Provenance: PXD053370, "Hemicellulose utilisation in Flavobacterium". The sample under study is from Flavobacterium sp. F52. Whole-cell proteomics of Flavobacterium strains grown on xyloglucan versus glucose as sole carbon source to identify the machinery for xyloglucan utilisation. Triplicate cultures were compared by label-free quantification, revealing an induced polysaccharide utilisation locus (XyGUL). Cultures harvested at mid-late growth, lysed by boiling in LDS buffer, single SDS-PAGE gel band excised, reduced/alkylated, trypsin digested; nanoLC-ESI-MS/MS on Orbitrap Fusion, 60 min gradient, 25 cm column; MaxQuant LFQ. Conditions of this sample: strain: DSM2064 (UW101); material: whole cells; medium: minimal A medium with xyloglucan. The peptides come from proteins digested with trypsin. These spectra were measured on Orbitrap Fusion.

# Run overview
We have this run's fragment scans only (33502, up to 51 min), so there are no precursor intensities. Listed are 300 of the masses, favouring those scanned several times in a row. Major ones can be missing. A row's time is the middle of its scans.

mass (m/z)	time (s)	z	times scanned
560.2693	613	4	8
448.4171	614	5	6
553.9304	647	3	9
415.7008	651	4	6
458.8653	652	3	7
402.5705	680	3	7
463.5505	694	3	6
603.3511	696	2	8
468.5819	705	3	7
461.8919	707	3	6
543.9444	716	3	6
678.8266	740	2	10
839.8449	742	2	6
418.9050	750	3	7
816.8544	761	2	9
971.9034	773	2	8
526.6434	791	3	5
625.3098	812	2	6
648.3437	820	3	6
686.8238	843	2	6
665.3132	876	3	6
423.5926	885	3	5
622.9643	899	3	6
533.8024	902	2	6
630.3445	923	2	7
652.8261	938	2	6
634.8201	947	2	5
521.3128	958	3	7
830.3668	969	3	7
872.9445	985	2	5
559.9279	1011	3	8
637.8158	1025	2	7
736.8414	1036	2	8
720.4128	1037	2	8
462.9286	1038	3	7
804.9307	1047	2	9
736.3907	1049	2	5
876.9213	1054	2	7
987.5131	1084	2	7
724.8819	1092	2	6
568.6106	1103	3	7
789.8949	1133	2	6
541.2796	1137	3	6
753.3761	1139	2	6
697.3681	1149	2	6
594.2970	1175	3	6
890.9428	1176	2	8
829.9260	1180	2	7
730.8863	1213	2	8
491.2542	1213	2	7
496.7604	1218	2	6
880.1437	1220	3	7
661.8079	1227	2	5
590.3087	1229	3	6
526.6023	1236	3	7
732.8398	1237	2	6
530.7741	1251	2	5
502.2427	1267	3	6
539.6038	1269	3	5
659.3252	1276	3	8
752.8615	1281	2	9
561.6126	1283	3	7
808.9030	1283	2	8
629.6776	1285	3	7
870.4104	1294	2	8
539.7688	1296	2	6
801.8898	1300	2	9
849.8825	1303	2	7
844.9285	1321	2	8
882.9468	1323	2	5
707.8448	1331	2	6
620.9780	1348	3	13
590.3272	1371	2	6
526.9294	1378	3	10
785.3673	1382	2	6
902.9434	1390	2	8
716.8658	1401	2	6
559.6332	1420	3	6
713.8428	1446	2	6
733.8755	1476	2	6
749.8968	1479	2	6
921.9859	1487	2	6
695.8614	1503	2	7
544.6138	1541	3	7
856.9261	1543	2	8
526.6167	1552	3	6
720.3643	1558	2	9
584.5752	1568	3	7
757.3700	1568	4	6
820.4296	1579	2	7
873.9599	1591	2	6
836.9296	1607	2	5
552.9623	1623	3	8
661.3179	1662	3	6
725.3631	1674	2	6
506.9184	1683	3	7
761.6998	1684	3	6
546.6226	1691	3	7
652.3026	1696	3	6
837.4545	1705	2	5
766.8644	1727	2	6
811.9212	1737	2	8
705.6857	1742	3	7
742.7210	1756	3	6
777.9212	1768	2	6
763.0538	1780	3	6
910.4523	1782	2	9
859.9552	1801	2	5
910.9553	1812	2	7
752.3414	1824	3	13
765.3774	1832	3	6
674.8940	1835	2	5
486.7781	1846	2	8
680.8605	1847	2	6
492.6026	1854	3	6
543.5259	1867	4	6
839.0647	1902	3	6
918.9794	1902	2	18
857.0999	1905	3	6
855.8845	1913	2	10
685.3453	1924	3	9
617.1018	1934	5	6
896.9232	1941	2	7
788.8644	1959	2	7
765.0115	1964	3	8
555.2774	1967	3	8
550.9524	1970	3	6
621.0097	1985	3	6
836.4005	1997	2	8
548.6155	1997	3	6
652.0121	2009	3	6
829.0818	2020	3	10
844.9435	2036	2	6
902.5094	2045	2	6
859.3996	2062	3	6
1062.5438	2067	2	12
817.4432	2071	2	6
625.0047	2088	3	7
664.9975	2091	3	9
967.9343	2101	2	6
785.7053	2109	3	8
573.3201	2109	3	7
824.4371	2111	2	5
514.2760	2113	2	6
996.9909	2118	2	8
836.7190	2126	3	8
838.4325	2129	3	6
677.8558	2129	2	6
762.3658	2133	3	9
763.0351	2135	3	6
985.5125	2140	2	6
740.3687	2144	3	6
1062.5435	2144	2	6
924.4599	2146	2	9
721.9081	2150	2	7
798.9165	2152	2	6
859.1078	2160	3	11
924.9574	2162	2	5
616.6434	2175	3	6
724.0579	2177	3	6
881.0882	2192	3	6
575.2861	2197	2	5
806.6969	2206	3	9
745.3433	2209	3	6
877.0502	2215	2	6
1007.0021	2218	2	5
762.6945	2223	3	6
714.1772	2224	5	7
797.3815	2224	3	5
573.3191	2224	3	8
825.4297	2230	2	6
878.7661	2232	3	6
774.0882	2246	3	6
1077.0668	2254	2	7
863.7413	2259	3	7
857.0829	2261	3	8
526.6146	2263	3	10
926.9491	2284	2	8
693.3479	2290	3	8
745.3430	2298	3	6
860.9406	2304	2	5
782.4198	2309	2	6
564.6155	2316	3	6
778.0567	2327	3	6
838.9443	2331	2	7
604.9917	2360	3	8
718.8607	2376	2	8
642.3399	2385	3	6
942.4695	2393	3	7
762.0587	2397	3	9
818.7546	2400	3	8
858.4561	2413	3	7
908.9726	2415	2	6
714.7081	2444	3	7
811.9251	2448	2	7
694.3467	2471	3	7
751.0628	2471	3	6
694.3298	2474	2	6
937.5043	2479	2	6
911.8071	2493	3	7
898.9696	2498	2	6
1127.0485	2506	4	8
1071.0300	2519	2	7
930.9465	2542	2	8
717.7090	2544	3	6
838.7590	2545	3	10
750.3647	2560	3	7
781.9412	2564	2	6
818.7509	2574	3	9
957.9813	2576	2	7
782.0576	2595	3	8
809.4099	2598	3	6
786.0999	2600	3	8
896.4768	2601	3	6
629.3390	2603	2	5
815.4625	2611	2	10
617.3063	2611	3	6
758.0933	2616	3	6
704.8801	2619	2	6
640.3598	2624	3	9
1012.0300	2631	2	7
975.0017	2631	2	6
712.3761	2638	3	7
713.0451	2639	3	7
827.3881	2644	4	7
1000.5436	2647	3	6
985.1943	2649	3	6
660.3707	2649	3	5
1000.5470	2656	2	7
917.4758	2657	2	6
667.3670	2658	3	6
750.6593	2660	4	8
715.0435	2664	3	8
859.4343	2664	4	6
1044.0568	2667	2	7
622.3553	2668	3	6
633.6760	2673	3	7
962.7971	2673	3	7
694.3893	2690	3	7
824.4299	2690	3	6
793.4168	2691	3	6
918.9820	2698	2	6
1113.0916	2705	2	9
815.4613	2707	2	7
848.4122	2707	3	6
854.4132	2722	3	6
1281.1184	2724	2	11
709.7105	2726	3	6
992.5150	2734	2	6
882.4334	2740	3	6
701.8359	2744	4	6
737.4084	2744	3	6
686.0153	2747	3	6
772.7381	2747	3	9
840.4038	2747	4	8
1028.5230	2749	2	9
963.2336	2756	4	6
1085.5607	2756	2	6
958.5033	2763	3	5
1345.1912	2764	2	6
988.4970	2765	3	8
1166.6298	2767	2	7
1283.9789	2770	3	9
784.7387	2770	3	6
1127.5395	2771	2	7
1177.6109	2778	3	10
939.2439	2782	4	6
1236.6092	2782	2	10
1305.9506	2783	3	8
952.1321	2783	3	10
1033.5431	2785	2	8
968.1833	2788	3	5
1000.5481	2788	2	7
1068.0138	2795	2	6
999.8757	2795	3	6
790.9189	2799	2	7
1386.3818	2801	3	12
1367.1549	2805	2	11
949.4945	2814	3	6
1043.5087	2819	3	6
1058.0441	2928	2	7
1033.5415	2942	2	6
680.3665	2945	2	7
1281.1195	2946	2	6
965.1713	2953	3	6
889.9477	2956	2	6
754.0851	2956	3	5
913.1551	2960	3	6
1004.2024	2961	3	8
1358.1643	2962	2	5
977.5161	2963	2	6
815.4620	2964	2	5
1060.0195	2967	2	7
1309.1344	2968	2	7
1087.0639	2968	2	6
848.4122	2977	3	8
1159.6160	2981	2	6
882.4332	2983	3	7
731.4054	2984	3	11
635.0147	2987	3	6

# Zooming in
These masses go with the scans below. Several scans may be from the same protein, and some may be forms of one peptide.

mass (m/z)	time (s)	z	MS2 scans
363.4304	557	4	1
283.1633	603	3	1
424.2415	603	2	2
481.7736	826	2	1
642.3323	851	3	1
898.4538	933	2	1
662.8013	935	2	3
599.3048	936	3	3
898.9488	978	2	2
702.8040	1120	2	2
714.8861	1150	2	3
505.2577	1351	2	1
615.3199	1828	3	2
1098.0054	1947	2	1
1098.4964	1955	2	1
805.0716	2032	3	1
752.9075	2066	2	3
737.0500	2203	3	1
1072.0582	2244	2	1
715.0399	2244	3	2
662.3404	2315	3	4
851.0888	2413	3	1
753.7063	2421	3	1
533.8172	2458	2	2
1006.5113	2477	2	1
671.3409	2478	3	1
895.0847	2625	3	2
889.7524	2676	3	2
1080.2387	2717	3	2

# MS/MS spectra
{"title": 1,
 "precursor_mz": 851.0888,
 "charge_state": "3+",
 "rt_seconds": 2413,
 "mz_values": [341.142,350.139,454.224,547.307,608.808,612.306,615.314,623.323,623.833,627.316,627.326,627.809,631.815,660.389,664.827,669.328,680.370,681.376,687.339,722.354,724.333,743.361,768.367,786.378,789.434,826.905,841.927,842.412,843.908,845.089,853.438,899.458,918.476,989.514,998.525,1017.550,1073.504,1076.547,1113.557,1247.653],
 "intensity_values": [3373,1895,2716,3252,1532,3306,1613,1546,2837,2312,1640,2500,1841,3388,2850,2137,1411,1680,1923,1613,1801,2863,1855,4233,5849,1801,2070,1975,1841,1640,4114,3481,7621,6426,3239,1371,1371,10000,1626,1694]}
Fragment annotation:
547.307: y5
660.389: y6
789.434: y7
918.476: y8
989.514: y9
1076.547: y10
612.306: y11^2
669.328: y13^2
826.905: y16^2
786.378: b7
899.458: b8
998.525: b9
1113.557: b10
664.827: b13^2
631.815: y12-18^2
768.367: b7-18
627.316: b12-18^2
845.089: prec-18^3
Proposed peptide: GYEVHTVLVDTGGFSAEELSAIEK
Confidence: very high, 99%
Could also be: none found

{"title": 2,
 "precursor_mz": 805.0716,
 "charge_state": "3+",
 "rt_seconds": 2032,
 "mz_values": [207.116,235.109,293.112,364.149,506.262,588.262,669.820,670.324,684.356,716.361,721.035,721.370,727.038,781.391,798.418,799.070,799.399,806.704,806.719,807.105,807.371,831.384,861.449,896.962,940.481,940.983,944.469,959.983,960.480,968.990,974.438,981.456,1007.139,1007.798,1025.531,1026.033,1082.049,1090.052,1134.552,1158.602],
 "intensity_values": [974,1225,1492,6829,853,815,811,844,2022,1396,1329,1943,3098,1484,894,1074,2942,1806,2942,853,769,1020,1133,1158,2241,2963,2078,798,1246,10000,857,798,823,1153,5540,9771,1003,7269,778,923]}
Fragment annotation:
588.262: y4
716.361: y5
831.384: y6
944.469: y7
1158.602: y9
861.449: y14^2
896.962: y15^2
940.481: y16^2
968.990: y17^2
1025.531: y18^2
1090.052: y19^2
727.038: y19^3
781.391: y20^3
235.109: b2
364.149: b3
684.356: y11-18^2
959.983: y17-18^2
960.480: y17-17^2
669.820: b13-18^2
799.070: prec-18^3
799.399: prec-17^3
293.112: int. YE
670.324: b13-18^2 M+1
940.983: y16^2 M+1
1026.033: y18^2 M+1
Proposed peptide: AYELGSAQHANLTILDKYYDK
Confidence: very high, 99%
Could also be: none found

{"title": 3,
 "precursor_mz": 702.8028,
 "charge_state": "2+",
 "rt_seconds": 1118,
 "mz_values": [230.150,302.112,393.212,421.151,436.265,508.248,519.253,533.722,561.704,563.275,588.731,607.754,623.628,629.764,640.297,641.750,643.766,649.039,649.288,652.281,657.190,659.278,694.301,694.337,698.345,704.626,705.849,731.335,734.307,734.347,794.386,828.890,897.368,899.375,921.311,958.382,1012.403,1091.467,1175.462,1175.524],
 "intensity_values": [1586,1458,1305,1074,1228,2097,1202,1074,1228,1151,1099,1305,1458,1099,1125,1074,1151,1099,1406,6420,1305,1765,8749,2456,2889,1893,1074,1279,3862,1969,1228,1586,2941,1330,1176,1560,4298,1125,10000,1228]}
Fragment annotation:
734.307: y6
897.368: y7
1012.403: y8
1175.462: y9
652.281: y10^2
230.150: b2
393.212: b3
508.248: b4
629.764: b10^2
659.278: y5-18
643.766: y10-17^2
694.301: prec-17^2
302.112: int. DW
Proposed peptide: TKYDYGNDWDK
Confidence: very high, 99%
Could also be: none found

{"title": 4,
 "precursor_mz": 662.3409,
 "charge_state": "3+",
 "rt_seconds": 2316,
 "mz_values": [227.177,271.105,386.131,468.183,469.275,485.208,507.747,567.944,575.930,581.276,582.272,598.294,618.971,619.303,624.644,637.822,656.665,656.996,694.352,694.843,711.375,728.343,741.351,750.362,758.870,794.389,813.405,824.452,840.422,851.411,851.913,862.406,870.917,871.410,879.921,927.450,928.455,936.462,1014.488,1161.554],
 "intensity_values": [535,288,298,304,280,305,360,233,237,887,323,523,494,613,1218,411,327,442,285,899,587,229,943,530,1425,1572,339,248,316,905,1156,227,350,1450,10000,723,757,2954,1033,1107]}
Fragment annotation:
271.105: y2
386.131: y3
741.351: y6
840.422: y7
927.450: y8
1014.488: y9
507.747: y9^2
1161.554: y10
581.276: y10^2
637.822: y11^2
694.843: y12^2
758.870: y13^2
794.389: y14^2
851.411: y15^2
567.944: y15^3
879.921: y16^2
936.462: y17^2
624.644: y17^3
227.177: b2
469.275: b5
711.375: b7
824.452: b8
750.362: y13-17^2
870.917: y16-18^2
871.410: y16-17^2
694.352: b7-17
656.665: prec-17^3
656.996: prec-17^3 M+1
851.913: y15^2 M+1
928.455: y8 M+1
Proposed peptide: ILGNAQNIFSSVNKLDHD
Confidence: very high, 99%
Could also be: none found

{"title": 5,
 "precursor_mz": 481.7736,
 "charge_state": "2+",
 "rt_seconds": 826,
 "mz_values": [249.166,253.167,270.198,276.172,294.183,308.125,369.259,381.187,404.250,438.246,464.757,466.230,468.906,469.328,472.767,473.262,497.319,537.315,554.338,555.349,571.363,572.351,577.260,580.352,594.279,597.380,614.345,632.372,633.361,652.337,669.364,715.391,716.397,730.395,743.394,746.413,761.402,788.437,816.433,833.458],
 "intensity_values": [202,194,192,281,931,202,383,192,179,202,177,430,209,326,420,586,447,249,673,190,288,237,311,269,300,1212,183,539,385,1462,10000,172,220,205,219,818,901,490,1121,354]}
Fragment annotation:
294.183: y2
466.230: y4
594.279: y5
270.198: b2
369.259: b3
497.319: b4
249.166: b4^2
554.338: b5
669.364: b6
816.433: b7
276.172: y2-18
577.260: y5-17
788.437: y7-18
253.167: b2-17
537.315: b5-17
652.337: b6-17
472.767: prec-18^2
473.262: prec-17^2
Proposed peptide: RIVQGDFK
Confidence: very high, 99%
Could also be: none found

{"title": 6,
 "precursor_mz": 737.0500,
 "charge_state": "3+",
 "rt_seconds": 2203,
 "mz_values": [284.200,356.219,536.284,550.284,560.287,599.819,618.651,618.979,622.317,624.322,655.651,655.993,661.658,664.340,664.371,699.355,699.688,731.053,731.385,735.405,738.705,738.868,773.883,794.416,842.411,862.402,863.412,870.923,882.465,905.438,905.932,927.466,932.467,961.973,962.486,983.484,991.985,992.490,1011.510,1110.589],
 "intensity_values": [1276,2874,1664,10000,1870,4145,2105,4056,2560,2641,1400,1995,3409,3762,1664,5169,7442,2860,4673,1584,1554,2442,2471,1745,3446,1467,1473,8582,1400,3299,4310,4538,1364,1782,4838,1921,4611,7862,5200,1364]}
Fragment annotation:
622.317: y5
735.405: y6
882.465: y7
1011.510: y8
1110.589: y9
624.322: y10^2
773.883: y14^2
842.411: y15^2
870.923: y16^2
927.466: y17^2
991.985: y18^2
661.658: y18^3
699.355: y19^3
356.219: b3
550.284: b11^2
599.819: b12^2
664.340: b13^2
794.416: b15^2
932.467: b17^2
862.402: y16-17^2
731.053: prec-18^3
699.688: y19^3 M+1
731.385: prec-18^3 M+1
992.490: y18^2 M+1
Proposed peptide: ILELGHGNAGHVEFLFEQAK
Confidence: very high, 99%
Could also be: none found

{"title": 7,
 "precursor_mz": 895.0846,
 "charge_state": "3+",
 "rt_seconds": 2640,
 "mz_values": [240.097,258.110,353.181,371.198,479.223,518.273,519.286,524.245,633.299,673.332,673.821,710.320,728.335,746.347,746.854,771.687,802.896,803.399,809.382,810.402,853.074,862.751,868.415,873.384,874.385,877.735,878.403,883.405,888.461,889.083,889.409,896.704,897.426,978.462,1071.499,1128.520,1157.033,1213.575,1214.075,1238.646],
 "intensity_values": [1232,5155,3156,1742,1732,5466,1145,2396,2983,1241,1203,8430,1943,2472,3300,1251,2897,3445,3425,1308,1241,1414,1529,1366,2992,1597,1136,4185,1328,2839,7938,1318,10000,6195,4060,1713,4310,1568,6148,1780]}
Fragment annotation:
518.273: y4
633.299: y5
746.347: y12^2
802.896: y13^2
868.415: y14^2
978.462: y16^2
1071.499: y17^2
1128.520: y18^2
1157.033: y19^2
771.687: y19^3
1213.575: y20^2
809.382: y20^3
258.110: b2
371.198: b3
728.335: b6
240.097: b2-18
353.181: b3-18
524.245: b5-18
710.320: b6-18
873.384: b7-18
874.385: b7-17
889.083: prec-18^3
889.409: prec-17^3
746.854: y12^2 M+1
803.399: y13^2 M+1
Proposed peptide: EQLGNWYGMLFHEGQFLDPVM[+15.9949]R
Confidence: high, 90%
Could also be: none found

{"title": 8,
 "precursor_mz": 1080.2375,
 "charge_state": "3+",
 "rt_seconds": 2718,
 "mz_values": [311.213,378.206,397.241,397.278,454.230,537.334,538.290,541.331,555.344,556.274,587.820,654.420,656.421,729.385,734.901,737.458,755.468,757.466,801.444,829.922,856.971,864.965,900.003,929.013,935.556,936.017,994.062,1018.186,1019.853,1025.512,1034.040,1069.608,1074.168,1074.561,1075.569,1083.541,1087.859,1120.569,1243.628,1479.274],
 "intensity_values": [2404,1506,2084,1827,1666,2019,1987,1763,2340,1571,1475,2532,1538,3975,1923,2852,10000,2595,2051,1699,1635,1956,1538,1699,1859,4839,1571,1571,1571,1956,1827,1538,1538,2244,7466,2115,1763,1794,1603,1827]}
Fragment annotation:
1075.569: y9
538.290: y9^2
587.820: y10^2
729.385: y13^2
829.922: y15^2
397.278: b4
555.344: b6
654.420: b7
755.468: b8
537.334: b6-18
737.458: b8-18
1074.561: prec-17^3
397.241: int. VPLS
Proposed peptide: AVIISAVTPIMIQNESNPEGVPLSVFDEIR
Confidence: high, 90%
Could also be: none found

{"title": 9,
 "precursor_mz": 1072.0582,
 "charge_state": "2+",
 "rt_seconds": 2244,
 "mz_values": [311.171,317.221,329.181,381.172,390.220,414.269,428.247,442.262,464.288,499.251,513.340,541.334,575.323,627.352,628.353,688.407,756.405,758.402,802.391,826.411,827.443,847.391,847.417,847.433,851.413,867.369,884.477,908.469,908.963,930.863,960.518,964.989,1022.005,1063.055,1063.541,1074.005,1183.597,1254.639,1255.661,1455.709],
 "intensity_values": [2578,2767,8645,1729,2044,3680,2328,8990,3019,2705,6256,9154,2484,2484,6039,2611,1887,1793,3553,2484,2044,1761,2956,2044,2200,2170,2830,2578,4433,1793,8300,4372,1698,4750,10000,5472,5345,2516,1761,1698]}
Fragment annotation:
317.221: y3
464.288: y4
627.352: y5
756.405: y6
884.477: y7
1183.597: y10
1254.639: y11
1455.709: y13
851.413: y15^2
964.989: y17^2
329.181: b3
442.262: b4
541.334: b5
688.407: b6
960.518: b9
311.171: b3-18
758.402: b7-17
414.269: a4
513.340: a5
1063.055: prec-18^2
1063.541: prec-17^2
428.247: int. TNIV
Proposed peptide: LTNIVFSNAPSDKEYFLGK
Confidence: very high, 99%
Could also be: none found

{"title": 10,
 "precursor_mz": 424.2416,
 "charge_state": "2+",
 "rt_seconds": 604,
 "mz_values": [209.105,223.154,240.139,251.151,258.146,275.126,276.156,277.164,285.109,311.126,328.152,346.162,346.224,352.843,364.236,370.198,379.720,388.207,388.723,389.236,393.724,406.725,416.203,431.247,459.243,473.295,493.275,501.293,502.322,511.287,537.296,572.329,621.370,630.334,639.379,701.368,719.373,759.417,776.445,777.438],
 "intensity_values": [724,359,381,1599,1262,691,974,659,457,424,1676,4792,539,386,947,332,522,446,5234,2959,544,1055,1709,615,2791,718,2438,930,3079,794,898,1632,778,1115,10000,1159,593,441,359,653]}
Fragment annotation:
276.156: y2
389.236: y3
502.322: y4
639.379: y5
776.445: y6
388.723: y6^2
209.105: b2
346.162: b3
459.243: b4
572.329: b5
701.368: b6
258.146: y2-18
621.370: y5-18
759.417: y6-17
379.720: y6-18^2
328.152: b3-18
431.247: a4
223.154: int. HL-28
251.151: int. HL
275.126: int. HH
364.236: int. HLL
388.207: int. HHL
493.275: int. HLLE
501.293: int. HHLL
Proposed peptide: AHHLLEK
Confidence: very high, 99%
Could also be: none found

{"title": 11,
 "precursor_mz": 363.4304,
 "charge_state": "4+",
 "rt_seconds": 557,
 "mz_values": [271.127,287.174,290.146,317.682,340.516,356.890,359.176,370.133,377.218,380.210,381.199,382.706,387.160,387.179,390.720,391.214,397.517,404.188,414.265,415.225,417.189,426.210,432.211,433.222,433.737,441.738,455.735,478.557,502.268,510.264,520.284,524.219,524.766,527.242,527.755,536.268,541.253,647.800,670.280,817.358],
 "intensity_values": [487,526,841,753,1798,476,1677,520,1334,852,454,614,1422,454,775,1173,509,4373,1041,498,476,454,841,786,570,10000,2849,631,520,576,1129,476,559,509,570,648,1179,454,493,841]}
Fragment annotation:
290.146: y2
404.188: y3
541.253: y4
271.127: y4^2
670.280: y5
817.358: y6
647.800: y10^2
432.211: y10^3
381.199: b3
317.682: b5^2
391.214: b6^2
455.735: b7^2
426.210: b10^3
387.160: y3-17
524.219: y4-17
527.242: y8-17^2
382.706: b6-17^2
359.176: prec-17^4
Proposed peptide: RSHRPFEHNDR
Confidence: very high, 99%
Could also be: none found

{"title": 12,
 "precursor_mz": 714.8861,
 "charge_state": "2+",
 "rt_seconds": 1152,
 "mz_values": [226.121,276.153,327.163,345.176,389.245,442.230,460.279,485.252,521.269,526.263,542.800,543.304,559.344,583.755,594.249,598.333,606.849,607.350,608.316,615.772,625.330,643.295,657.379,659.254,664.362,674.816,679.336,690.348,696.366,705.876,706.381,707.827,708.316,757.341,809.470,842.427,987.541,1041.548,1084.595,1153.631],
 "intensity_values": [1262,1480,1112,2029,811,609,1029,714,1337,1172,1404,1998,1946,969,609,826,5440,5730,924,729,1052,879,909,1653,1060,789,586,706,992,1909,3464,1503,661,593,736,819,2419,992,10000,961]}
Fragment annotation:
276.153: y2
389.245: y3
460.279: y4
559.344: y5
987.541: y9
1084.595: y10
542.800: y10^2
606.849: y11^2
664.362: y12^2
345.176: b3
442.230: b4
643.295: b6
757.341: b7
485.252: b9^2
1153.631: b11
598.333: y11-17^2
327.163: b3-18
705.876: prec-18^2
706.381: prec-17^2
526.263: int. PSNNI
625.330: int. PSNNIV
607.350: y11^2 M+1
Proposed peptide: TDKPSNNIVALEK
Confidence: very high, 99%
Could also be: none found

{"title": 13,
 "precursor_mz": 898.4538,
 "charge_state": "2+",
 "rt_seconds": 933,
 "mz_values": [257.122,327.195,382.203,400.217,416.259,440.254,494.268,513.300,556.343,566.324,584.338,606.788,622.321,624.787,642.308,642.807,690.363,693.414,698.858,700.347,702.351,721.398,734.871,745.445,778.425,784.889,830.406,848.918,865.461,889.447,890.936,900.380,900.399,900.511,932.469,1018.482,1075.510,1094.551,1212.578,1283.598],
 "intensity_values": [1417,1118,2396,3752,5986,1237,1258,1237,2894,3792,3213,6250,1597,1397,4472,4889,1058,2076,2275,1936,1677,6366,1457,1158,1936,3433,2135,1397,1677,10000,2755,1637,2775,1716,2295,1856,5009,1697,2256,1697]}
Fragment annotation:
416.259: y3
702.351: y6
830.406: y8
1018.482: y10
1075.510: y11
1212.578: y12
606.788: y12^2
1283.598: y13
642.308: y13^2
698.858: y14^2
784.889: y16^2
848.918: y18^2
400.217: b5
513.300: b6
584.338: b7
721.398: b8
778.425: b9
865.461: b10
1094.551: b13
382.203: b5-18
566.324: b7-18
556.343: a7
889.447: prec-18^2
642.807: y13^2 M+1
Proposed peptide: VGATAIAHGSTGAGNDQIR
Confidence: very high, 99%
Could also be: none found

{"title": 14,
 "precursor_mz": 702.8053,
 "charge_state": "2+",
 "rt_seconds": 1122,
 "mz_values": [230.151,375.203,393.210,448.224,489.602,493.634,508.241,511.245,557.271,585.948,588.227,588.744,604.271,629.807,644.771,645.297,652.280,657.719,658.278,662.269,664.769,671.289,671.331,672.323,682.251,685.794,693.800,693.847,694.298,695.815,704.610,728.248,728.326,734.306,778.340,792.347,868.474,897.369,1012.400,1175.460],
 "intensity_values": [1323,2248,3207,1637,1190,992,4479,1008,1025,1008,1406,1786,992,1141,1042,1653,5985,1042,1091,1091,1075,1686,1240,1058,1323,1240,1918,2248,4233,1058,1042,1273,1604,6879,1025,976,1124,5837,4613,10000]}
The same precursor as scan 3 and at about the same time. The peaks in common include scan 3's b2, b3, b4, y6, y7, y8, y9 and y10^2.
Fragment annotation:
448.224: y3
734.306: y6
897.369: y7
1012.400: y8
1175.460: y9
588.227: y9^2
652.280: y10^2
230.151: b2
393.210: b3
508.241: b4
728.326: b6
375.203: b3-18
693.800: prec-18^2
694.298: prec-17^2
Proposed peptide: TKYDYGNDWDK
Confidence: very high, 99%
Could also be: none found

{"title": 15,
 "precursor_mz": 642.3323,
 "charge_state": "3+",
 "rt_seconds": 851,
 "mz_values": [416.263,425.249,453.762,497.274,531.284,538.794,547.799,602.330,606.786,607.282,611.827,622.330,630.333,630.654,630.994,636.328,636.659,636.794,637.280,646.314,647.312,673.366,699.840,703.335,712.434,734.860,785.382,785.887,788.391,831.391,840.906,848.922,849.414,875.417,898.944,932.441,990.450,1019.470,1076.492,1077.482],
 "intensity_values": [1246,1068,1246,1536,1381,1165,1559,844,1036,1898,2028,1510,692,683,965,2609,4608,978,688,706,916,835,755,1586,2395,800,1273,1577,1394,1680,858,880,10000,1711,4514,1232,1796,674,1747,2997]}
Fragment annotation:
416.263: y3
531.284: y4
646.314: y5
703.335: y6
831.391: y8
932.441: y9
1019.470: y10
1076.492: y11
607.282: y12^2
734.860: y15^2
785.382: y16^2
849.414: y18^2
898.944: y19^2
712.434: b8
425.249: b9^2
453.762: b10^2
497.274: b11^2
547.799: b12^2
611.827: b14^2
840.906: y18-17^2
538.794: b12-18^2
636.328: prec-18^3
636.659: prec-17^3
785.887: y16^2 M+1
Proposed peptide: KVGATAIAHGSTGAGN[+0.9840]DQIR
Confidence: very high, 98%
Could also be: none found

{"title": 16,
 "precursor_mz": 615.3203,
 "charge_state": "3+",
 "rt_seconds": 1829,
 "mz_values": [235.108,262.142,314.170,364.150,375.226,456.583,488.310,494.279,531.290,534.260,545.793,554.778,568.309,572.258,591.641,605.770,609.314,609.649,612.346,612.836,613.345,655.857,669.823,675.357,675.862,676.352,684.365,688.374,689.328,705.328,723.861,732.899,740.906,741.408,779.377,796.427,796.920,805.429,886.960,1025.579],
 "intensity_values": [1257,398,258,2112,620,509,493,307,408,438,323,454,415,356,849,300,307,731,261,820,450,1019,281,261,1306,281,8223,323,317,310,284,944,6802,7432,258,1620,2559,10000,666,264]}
Compared with scan 2, this peptide measures about 569.25 Da lighter. The peaks in common include scan 2's b2 and b3. Shifted by that mass, divided by the ion's charge: that scan's y15^2 to 612.346 (y11^2 here), y16^2 to 655.857 (y12^2 here), y17^2 to 684.365 (y13^2 here), y18^2 to 740.906 (y14^2 here), y19^2 to 805.429 (y15^2 here).
Fragment annotation:
262.142: y2
375.226: y3
488.310: y4
612.346: y11^2
655.857: y12^2
684.365: y13^2
740.906: y14^2
494.279: y14^3
805.429: y15^2
886.960: y16^2
591.641: y16^3
235.108: b2
364.150: b3
534.260: b5
568.309: y10-17^2
675.357: y13-18^2
675.862: y13-17^2
796.427: y15-18^2
796.920: y15-17^2
669.823: b13-18^2
609.314: prec-18^3
609.649: prec-17^3
741.408: y14^2 M+1
Proposed peptide: AYELGSAQHANLTILDK
Confidence: very high, 99%
Could also be: none found

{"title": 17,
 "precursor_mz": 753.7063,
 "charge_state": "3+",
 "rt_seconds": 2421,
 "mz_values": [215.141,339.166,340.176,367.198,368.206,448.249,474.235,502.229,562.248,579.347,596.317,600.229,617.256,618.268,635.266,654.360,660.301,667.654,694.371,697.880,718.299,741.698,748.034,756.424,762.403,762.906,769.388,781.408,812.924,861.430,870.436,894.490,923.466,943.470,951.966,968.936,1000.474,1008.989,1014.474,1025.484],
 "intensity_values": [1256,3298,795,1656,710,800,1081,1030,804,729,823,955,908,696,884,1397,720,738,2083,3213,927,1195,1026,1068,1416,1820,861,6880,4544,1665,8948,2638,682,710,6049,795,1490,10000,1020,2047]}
Fragment annotation:
367.198: y3
579.347: y5
694.371: y6
781.408: y7
894.490: y8
654.360: y12^2
697.880: y13^2
762.403: y14^2
812.924: y15^2
870.436: y16^2
951.966: y17^2
1008.989: y18^2
635.266: b5
861.430: y16-18^2
1000.474: y18-17^2
339.166: b3-18
502.229: b4-18
617.256: b5-18
718.299: b6-18
215.141: a2
748.034: prec-17^3
762.906: y14^2 M+1
Proposed peptide: EINYDTESGKDIISDIVGYK
Confidence: very high, 99%
Could also be: none found

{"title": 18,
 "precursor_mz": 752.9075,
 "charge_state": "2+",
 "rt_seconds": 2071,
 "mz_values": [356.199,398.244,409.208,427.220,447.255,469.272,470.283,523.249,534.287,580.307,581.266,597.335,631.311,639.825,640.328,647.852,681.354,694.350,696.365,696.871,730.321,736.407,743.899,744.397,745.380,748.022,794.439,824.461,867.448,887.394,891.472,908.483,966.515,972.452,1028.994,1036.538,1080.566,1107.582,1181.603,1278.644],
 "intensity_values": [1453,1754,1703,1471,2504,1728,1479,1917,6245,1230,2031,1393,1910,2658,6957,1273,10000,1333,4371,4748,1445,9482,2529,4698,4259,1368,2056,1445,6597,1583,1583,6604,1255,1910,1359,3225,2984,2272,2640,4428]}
Against scan 4, the neutral mass is about 480.20 Da lighter. The peaks in common include that scan's b5 and b8. Shifted by that mass, divided by the ion's charge: scan 4's y8 to 447.255 (y4 here), y9 to 534.287 (y5 here), y10 to 681.354 (y6 here), y16^2 to 639.825 (y12^2 here), y17^2 to 696.365 (y13^2 here).
Fragment annotation:
447.255: y4
534.287: y5
681.354: y6
794.439: y7
908.483: y8
1036.538: y9
1107.582: y10
1278.644: y12
639.825: y12^2
696.365: y13^2
398.244: b4
469.272: b5
597.335: b6
824.461: b8
631.311: y12-17^2
580.307: b6-17
694.350: b7-17
743.899: prec-18^2
744.397: prec-17^2
696.871: y13^2 M+1
Proposed peptide: ILGNAQNIFSSVNK
Confidence: very high, 99%
Could also be: none found

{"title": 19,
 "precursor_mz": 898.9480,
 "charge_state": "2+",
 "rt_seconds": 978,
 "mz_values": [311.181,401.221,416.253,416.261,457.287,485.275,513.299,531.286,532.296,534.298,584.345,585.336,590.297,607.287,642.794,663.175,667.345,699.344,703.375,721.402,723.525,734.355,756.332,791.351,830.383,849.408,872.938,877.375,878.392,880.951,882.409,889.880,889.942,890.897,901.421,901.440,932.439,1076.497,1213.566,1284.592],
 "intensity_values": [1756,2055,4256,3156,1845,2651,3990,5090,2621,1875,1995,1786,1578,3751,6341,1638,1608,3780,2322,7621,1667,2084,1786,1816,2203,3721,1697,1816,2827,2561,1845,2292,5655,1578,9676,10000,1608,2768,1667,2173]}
Against scan 13, the neutral mass is about 0.99 Da heavier. Shared peaks include scan 13's b6, b7, b8 and y3. Moved by the same mass, divided by the ion's charge: scan 13's y11 to 1076.497, y12 to 1213.566, y12^2 to 607.287, y13 to 1284.592, y13^2 to 642.794.
Fragment annotation:
416.261: y3
531.286: y4
932.439: y9
1076.497: y11
1213.566: y12
607.287: y12^2
1284.592: y13
642.794: y13^2
699.344: y14^2
849.408: y18^2
513.299: b6
584.345: b7
721.402: b8
703.375: b8-18
889.942: prec-18^2
Proposed peptide: VGATAIAHGSTGAGN[+0.9840]DQIR
Confidence: high, 90%
Could also be: none found

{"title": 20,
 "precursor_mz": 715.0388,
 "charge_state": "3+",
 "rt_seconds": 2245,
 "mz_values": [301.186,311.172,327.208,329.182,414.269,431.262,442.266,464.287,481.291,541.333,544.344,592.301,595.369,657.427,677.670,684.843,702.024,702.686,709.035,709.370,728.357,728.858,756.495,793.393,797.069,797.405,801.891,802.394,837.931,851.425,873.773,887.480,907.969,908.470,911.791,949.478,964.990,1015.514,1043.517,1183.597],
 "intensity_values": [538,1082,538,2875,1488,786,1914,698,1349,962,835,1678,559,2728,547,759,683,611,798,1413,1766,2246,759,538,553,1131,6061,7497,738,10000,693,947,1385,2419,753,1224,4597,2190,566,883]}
The same neutral mass as scan 9, in a different charge state and at about the same time. Shared peaks include that scan's b3, b4, b5, y4, y10, y15^2 and y17^2.
Fragment annotation:
464.287: y4
1183.597: y10
592.301: y10^2
684.843: y12^2
728.357: y13^2
801.891: y14^2
851.425: y15^2
907.969: y16^2
964.990: y17^2
1015.514: y18^2
329.182: b3
442.266: b4
541.333: b5
311.172: b3-18
301.186: a3
414.269: a4
709.035: prec-18^3
709.370: prec-17^3
728.858: y13^2 M+1
802.394: y14^2 M+1
908.470: y16^2 M+1
Proposed peptide: LTNIVFSNAPSDKEYFLGK
Confidence: very high, 99%
Could also be: none found

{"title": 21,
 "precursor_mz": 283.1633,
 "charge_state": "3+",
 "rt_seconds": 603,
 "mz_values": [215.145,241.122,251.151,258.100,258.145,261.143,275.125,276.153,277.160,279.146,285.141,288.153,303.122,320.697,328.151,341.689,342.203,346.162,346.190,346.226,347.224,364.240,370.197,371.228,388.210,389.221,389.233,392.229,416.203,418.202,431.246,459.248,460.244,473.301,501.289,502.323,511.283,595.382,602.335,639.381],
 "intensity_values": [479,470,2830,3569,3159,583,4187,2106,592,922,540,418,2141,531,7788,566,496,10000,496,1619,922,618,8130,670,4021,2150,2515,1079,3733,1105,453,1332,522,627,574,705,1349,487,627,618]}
The same neutral mass as scan 10, in a different charge state and at about the same time. Shared peaks include scan 10's b3, b4, y2, y3, y4 and y5.
Fragment annotation:
276.153: y2
389.233: y3
502.323: y4
639.381: y5
346.162: b3
459.248: b4
258.145: y2-18
371.228: y3-18
328.151: b3-18
277.160: prec-18^3
388.210: int. HHL
501.289: int. HHLL
Proposed peptide: AHHLLEK
Confidence: very high, 98%
Could also be: none found

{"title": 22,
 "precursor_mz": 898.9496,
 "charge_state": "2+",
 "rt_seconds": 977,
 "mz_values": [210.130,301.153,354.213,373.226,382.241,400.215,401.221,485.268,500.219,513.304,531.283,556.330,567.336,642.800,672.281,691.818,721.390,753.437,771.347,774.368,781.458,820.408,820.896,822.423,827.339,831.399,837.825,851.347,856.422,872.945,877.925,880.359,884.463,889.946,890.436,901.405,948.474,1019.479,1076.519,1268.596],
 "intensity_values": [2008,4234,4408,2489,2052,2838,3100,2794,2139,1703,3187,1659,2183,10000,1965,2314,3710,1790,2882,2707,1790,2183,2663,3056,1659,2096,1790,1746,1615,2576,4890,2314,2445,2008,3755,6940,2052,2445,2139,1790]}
Fragment annotation:
531.283: y4
774.368: y7
831.399: y8
1019.479: y10
642.800: y13^2
820.896: y17^2
400.215: b5
513.304: b6
721.390: b8
948.474: b11-18
1076.519: b13-18
889.946: prec-18^2
890.436: prec-17^2
Proposed peptide: VGATAIAHGSTGAGN[+0.9840]DQIR
Confidence: low, 45%
Could also be: none found

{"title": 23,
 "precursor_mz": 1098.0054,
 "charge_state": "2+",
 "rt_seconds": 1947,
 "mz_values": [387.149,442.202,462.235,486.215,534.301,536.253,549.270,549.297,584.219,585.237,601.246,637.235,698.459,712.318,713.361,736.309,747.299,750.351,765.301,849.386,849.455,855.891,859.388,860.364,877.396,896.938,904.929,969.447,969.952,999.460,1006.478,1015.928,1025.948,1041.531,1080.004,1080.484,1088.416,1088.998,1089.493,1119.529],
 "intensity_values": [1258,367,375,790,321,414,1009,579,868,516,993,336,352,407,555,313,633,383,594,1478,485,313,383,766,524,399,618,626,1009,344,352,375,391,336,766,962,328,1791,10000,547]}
Fragment annotation:
462.235: y3
549.270: y4
712.318: y5
849.386: y6
1119.529: y9
904.929: y15^2
969.447: y16^2
387.149: b3
486.215: b4
601.246: b5
877.396: b7
584.219: b5-17
859.388: b7-18
860.364: b7-17
1015.928: b17-18^2
1088.998: prec-18^2
1089.493: prec-17^2
969.952: y16^2 M+1
Proposed peptide: QEEVDYLAQNGVHYSWEK
Confidence: very high, 99%
Could also be: none found

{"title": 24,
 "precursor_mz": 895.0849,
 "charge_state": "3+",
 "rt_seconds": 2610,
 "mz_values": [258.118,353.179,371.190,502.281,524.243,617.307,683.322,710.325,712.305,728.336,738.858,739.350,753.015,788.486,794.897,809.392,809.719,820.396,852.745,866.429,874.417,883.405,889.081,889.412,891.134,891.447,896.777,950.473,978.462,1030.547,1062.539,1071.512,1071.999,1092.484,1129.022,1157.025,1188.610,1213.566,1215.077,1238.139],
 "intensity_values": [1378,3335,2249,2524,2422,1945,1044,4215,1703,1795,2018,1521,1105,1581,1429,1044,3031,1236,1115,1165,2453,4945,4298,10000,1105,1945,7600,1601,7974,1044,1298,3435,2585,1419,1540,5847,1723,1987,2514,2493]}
The same precursor as scan 7. A modification may sit on another residue here, which would move the fragments between the two sites. Shared peaks include that scan's b3, b6, y16^2, y17^2, y19^2 and y20^2.
Fragment annotation:
502.281: y4
617.307: y5
1062.539: y9
794.897: y13^2
978.462: y16^2
1071.512: y17^2
1157.025: y19^2
1213.566: y20^2
371.190: b3
728.336: b6
353.179: b3-18
524.243: b5-18
710.325: b6-18
889.081: prec-18^3
889.412: prec-17^3
Proposed peptide: EQLGNWYGM[+15.9949]LFHEGQFLDPVMR
Confidence: high, 90%
Could also be: none found

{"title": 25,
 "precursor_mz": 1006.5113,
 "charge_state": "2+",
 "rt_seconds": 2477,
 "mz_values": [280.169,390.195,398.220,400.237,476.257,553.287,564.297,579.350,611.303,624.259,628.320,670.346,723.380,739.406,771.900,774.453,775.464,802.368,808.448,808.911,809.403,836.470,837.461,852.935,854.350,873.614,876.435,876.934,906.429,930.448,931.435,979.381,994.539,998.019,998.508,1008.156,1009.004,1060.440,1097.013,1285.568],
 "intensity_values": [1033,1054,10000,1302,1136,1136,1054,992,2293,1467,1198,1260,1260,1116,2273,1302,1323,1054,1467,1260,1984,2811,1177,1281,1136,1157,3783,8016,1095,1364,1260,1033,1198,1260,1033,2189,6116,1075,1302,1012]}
Fragment annotation:
553.287: y5
876.435: y15^2
398.220: b3
723.380: b6
836.470: b7
771.900: b13-18^2
Proposed peptide: IFHPDLLPSYEFTFASK
Confidence: high, 90%
Could also be: none found

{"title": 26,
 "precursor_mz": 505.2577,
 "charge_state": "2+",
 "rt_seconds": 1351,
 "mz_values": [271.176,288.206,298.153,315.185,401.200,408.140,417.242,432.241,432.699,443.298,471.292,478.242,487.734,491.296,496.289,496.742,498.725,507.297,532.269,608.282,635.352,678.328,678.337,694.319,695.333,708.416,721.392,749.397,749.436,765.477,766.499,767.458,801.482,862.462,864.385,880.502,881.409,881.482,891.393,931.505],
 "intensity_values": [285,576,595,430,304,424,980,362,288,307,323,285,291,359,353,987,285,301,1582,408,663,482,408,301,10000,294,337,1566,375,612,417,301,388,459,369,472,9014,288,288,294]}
Fragment annotation:
288.206: y2
417.242: y3
532.269: y4
695.333: y5
881.409: y6
478.242: b3
271.176: y2-17
864.385: y6-17
432.699: y6-17^2
298.153: b2-17
496.742: prec-17^2
408.140: int. YDE
Proposed peptide: KWYDEIR
Confidence: very high, 99%
Could also be: none found

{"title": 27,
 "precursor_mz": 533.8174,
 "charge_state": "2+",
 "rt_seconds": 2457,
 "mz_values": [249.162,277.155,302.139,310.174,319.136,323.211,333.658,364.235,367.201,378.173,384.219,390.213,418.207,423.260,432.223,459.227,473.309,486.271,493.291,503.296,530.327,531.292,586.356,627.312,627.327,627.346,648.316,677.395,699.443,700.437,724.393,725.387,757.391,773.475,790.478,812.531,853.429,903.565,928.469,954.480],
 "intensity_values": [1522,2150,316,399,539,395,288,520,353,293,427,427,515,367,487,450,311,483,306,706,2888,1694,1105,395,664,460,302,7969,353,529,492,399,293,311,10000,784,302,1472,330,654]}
Fragment annotation:
473.309: y4
530.327: y5
677.395: y6
790.478: y7
903.565: y8
277.155: b2
249.162: a2
418.207: int. FGNV
432.223: int. IFGN
Proposed peptide: YLIFGNVLK
Confidence: very high, 99%
Could also be: none found

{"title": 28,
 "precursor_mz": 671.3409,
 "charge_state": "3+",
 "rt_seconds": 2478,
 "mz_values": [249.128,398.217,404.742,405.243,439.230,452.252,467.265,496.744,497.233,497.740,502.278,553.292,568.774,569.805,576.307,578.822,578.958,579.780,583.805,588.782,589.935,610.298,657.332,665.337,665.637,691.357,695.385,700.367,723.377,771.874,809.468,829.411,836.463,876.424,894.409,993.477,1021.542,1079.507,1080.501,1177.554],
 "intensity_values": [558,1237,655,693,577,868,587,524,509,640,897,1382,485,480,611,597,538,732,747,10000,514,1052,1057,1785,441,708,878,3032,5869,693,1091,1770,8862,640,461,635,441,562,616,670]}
The same neutral mass as scan 25, at another charge and at about the same time. Recurring here: that scan's b3, b6, b7, y5 and y15^2.
Fragment annotation:
452.252: y4
553.292: y5
700.367: y6
829.411: y7
496.744: y8^2
1079.507: y9
588.782: y10^2
876.424: y15^2
398.217: b3
610.298: b5
723.377: b6
836.463: b7
467.265: b8^2
579.780: y10-18^2
771.874: b13-18^2
695.385: a6
665.337: prec-18^3
Proposed peptide: IFHPDLLPSYEFTFASK
Confidence: very high, 99%
Could also be: none found

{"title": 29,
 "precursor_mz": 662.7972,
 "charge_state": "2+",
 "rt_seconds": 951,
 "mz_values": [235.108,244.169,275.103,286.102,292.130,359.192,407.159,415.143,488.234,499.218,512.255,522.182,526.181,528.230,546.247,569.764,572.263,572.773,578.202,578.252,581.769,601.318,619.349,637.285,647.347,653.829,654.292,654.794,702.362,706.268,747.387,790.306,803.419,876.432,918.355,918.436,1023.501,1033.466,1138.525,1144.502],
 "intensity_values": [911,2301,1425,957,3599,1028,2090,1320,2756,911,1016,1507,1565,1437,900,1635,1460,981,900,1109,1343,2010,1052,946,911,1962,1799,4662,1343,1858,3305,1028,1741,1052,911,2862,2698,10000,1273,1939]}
Fragment annotation:
244.169: y2
359.192: y3
488.234: y4
601.318: y5
702.362: y6
803.419: y7
918.436: y8
1033.466: y9
292.130: b2
407.159: b3
522.182: b4
1144.502: y10-17
572.263: y10-18^2
275.103: b2-17
706.268: b6-18
654.292: prec-17^2
Proposed peptide: YQDDTTIEDPK
Confidence: very high, 99%
Could also be: none found

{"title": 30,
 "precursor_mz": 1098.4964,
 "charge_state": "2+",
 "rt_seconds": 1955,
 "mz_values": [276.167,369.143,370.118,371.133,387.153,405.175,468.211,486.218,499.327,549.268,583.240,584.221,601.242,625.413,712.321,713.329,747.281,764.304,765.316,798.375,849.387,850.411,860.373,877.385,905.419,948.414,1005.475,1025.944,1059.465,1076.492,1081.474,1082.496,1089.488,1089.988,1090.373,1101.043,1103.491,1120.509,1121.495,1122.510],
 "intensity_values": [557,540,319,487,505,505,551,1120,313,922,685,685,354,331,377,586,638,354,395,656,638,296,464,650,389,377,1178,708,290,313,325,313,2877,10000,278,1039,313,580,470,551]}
Against scan 23, this peptide measures about 0.98 Da heavier. The peaks in common include scan 23's b3, b4, b5, b7, y4, y5 and y6. Moved by the same mass, divided by the ion's charge: that scan's y9 to 1120.509, y15^2 to 905.419.
Fragment annotation:
549.268: y4
712.321: y5
849.387: y6
1005.475: y8
1120.509: y9
798.375: y13^2
905.419: y15^2
387.153: b3
486.218: b4
601.242: b5
764.304: b6
877.385: b7
948.414: b8
1076.492: b9
1103.491: y9-17
1025.944: y17-17^2
369.143: b3-18
370.118: b3-17
468.211: b4-18
583.240: b5-18
584.221: b5-17
747.281: b6-17
860.373: b7-17
1059.465: b9-17
1089.488: prec-18^2
1089.988: prec-17^2
Proposed peptide: QEEVDYLAQN[+0.9840]GVHYSWEK
Confidence: very high, 98%
Could also be: none found

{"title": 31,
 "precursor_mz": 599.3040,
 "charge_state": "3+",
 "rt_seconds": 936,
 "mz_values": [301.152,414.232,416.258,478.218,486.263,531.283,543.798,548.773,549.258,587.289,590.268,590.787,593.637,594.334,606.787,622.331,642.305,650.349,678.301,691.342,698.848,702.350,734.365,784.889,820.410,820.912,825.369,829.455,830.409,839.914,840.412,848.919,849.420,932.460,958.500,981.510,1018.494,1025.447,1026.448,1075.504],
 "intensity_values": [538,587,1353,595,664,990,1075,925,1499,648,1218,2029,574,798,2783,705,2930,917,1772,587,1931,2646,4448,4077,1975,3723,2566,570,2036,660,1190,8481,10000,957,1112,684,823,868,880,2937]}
The same neutral mass as scan 13, in a different charge state and at about the same time. The peaks in common include scan 13's y8, y10, y11, y12^2, y13^2, y14^2, y16^2 and y18^2.
Fragment annotation:
416.258: y3
531.283: y4
702.350: y6
830.409: y8
1018.494: y10
1075.504: y11
606.787: y12^2
642.305: y13^2
698.848: y14^2
734.365: y15^2
784.889: y16^2
820.410: y17^2
848.919: y18^2
839.914: y18-18^2
840.412: y18-17^2
820.912: y17^2 M+1
849.420: y18^2 M+1
Proposed peptide: VGATAIAHGSTGAGNDQIR
Confidence: very high, 99%
Could also be: none found
Further peaks fit a co-eluting peptide: TAAEFEAESSR, charge 2, m/z 599.27; its peaks: y5 549.258, y6 678.301, y7 825.369, y9 1025.447

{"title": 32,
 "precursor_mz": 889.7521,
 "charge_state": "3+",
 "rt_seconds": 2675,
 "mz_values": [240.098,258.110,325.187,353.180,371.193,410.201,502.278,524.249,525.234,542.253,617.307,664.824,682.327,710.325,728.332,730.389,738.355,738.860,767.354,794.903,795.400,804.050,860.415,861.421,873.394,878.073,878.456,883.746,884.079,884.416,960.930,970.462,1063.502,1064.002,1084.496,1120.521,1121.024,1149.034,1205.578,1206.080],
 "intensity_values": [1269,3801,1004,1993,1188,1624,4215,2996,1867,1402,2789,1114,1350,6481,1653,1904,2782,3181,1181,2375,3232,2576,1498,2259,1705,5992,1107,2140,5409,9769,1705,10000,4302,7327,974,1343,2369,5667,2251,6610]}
Against scan 7, this peptide measures about 16.00 Da lighter. Recurring here: that scan's b2, b3 and b6. Moved by the same mass, divided by the ion's charge: that scan's y4 to 502.278, y5 to 617.307, y12^2 to 738.355, y13^2 to 794.903, y14^2 to 860.415.
Fragment annotation:
502.278: y4
617.307: y5
730.389: y6
664.824: y11^2
738.355: y12^2
794.903: y13^2
860.415: y14^2
970.462: y16^2
1063.502: y17^2
1120.521: y18^2
1149.034: y19^2
1205.578: y20^2
804.050: y20^3
258.110: b2
371.193: b3
542.253: b5
728.332: b6
240.098: b2-18
353.180: b3-18
410.201: b4-18
524.249: b5-18
525.234: b5-17
710.325: b6-18
873.394: b7-18
960.930: b16-17^2
883.746: prec-18^3
884.079: prec-17^3
738.860: y12^2 M+1
795.400: y13^2 M+1
884.416: prec-17^3 M+1
1064.002: y17^2 M+1
1121.024: y18^2 M+1
Proposed peptide: EQLGNWYGMLFHEGQFLDPVMR
Confidence: very high, 99%
Could also be: none found

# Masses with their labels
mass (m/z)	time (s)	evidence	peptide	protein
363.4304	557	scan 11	RSHRPFEHNDR	-
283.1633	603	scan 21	AHHLLEK	argG
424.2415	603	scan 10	AHHLLEK	argG
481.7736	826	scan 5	RIVQGDFK	-
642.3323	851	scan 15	KVGATAIAHGSTGAGN[+0.9840]DQIR	argG
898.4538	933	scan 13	VGATAIAHGSTGAGNDQIR	argG
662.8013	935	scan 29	YQDDTTIEDPK	-
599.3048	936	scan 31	VGATAIAHGSTGAGNDQIR	argG
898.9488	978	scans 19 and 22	VGATAIAHGSTGAGN[+0.9840]DQIR	argG
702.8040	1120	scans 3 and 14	TKYDYGNDWDK	-
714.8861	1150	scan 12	TDKPSNNIVALEK	argG
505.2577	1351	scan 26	KWYDEIR	-
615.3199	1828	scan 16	AYELGSAQHANLTILDK	argG
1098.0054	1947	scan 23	QEEVDYLAQNGVHYSWEK	a variant or close relative of argG
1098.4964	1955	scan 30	QEEVDYLAQN[+0.9840]GVHYSWEK	a variant or close relative of argG
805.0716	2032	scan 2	AYELGSAQHANLTILDKYYDK	argG
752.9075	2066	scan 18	ILGNAQNIFSSVNK	argG
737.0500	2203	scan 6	ILELGHGNAGHVEFLFEQAK	-
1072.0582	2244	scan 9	LTNIVFSNAPSDKEYFLGK	-
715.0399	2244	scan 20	LTNIVFSNAPSDKEYFLGK	-
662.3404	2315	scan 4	ILGNAQNIFSSVNKLDHD	argG
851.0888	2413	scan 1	GYEVHTVLVDTGGFSAEELSAIEK	argG
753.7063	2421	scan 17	EINYDTESGKDIISDIVGYK	-
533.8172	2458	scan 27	YLIFGNVLK	argG
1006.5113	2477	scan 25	IFHPDLLPSYEFTFASK	-
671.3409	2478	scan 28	IFHPDLLPSYEFTFASK	-
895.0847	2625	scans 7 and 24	EQLGNWYGM[+15.9949]LFHEGQFLDPVMR	argG
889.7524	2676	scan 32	EQLGNWYGMLFHEGQFLDPVMR	argG
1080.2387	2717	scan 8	AVIISAVTPIMIQNESNPEGVPLSVFDEIR	-

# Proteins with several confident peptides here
- Scans 1, 2, 4, 7, 10, 12, 13, 15, 16, 18, 19, 21, 23, 24, 27, 30, 31 and 32: 12 peptides of argininosuccinate synthase (argG, A0AAC9D402, Flavobacterium anhuiense) or of its close relatives. Scan 22 may belong here too.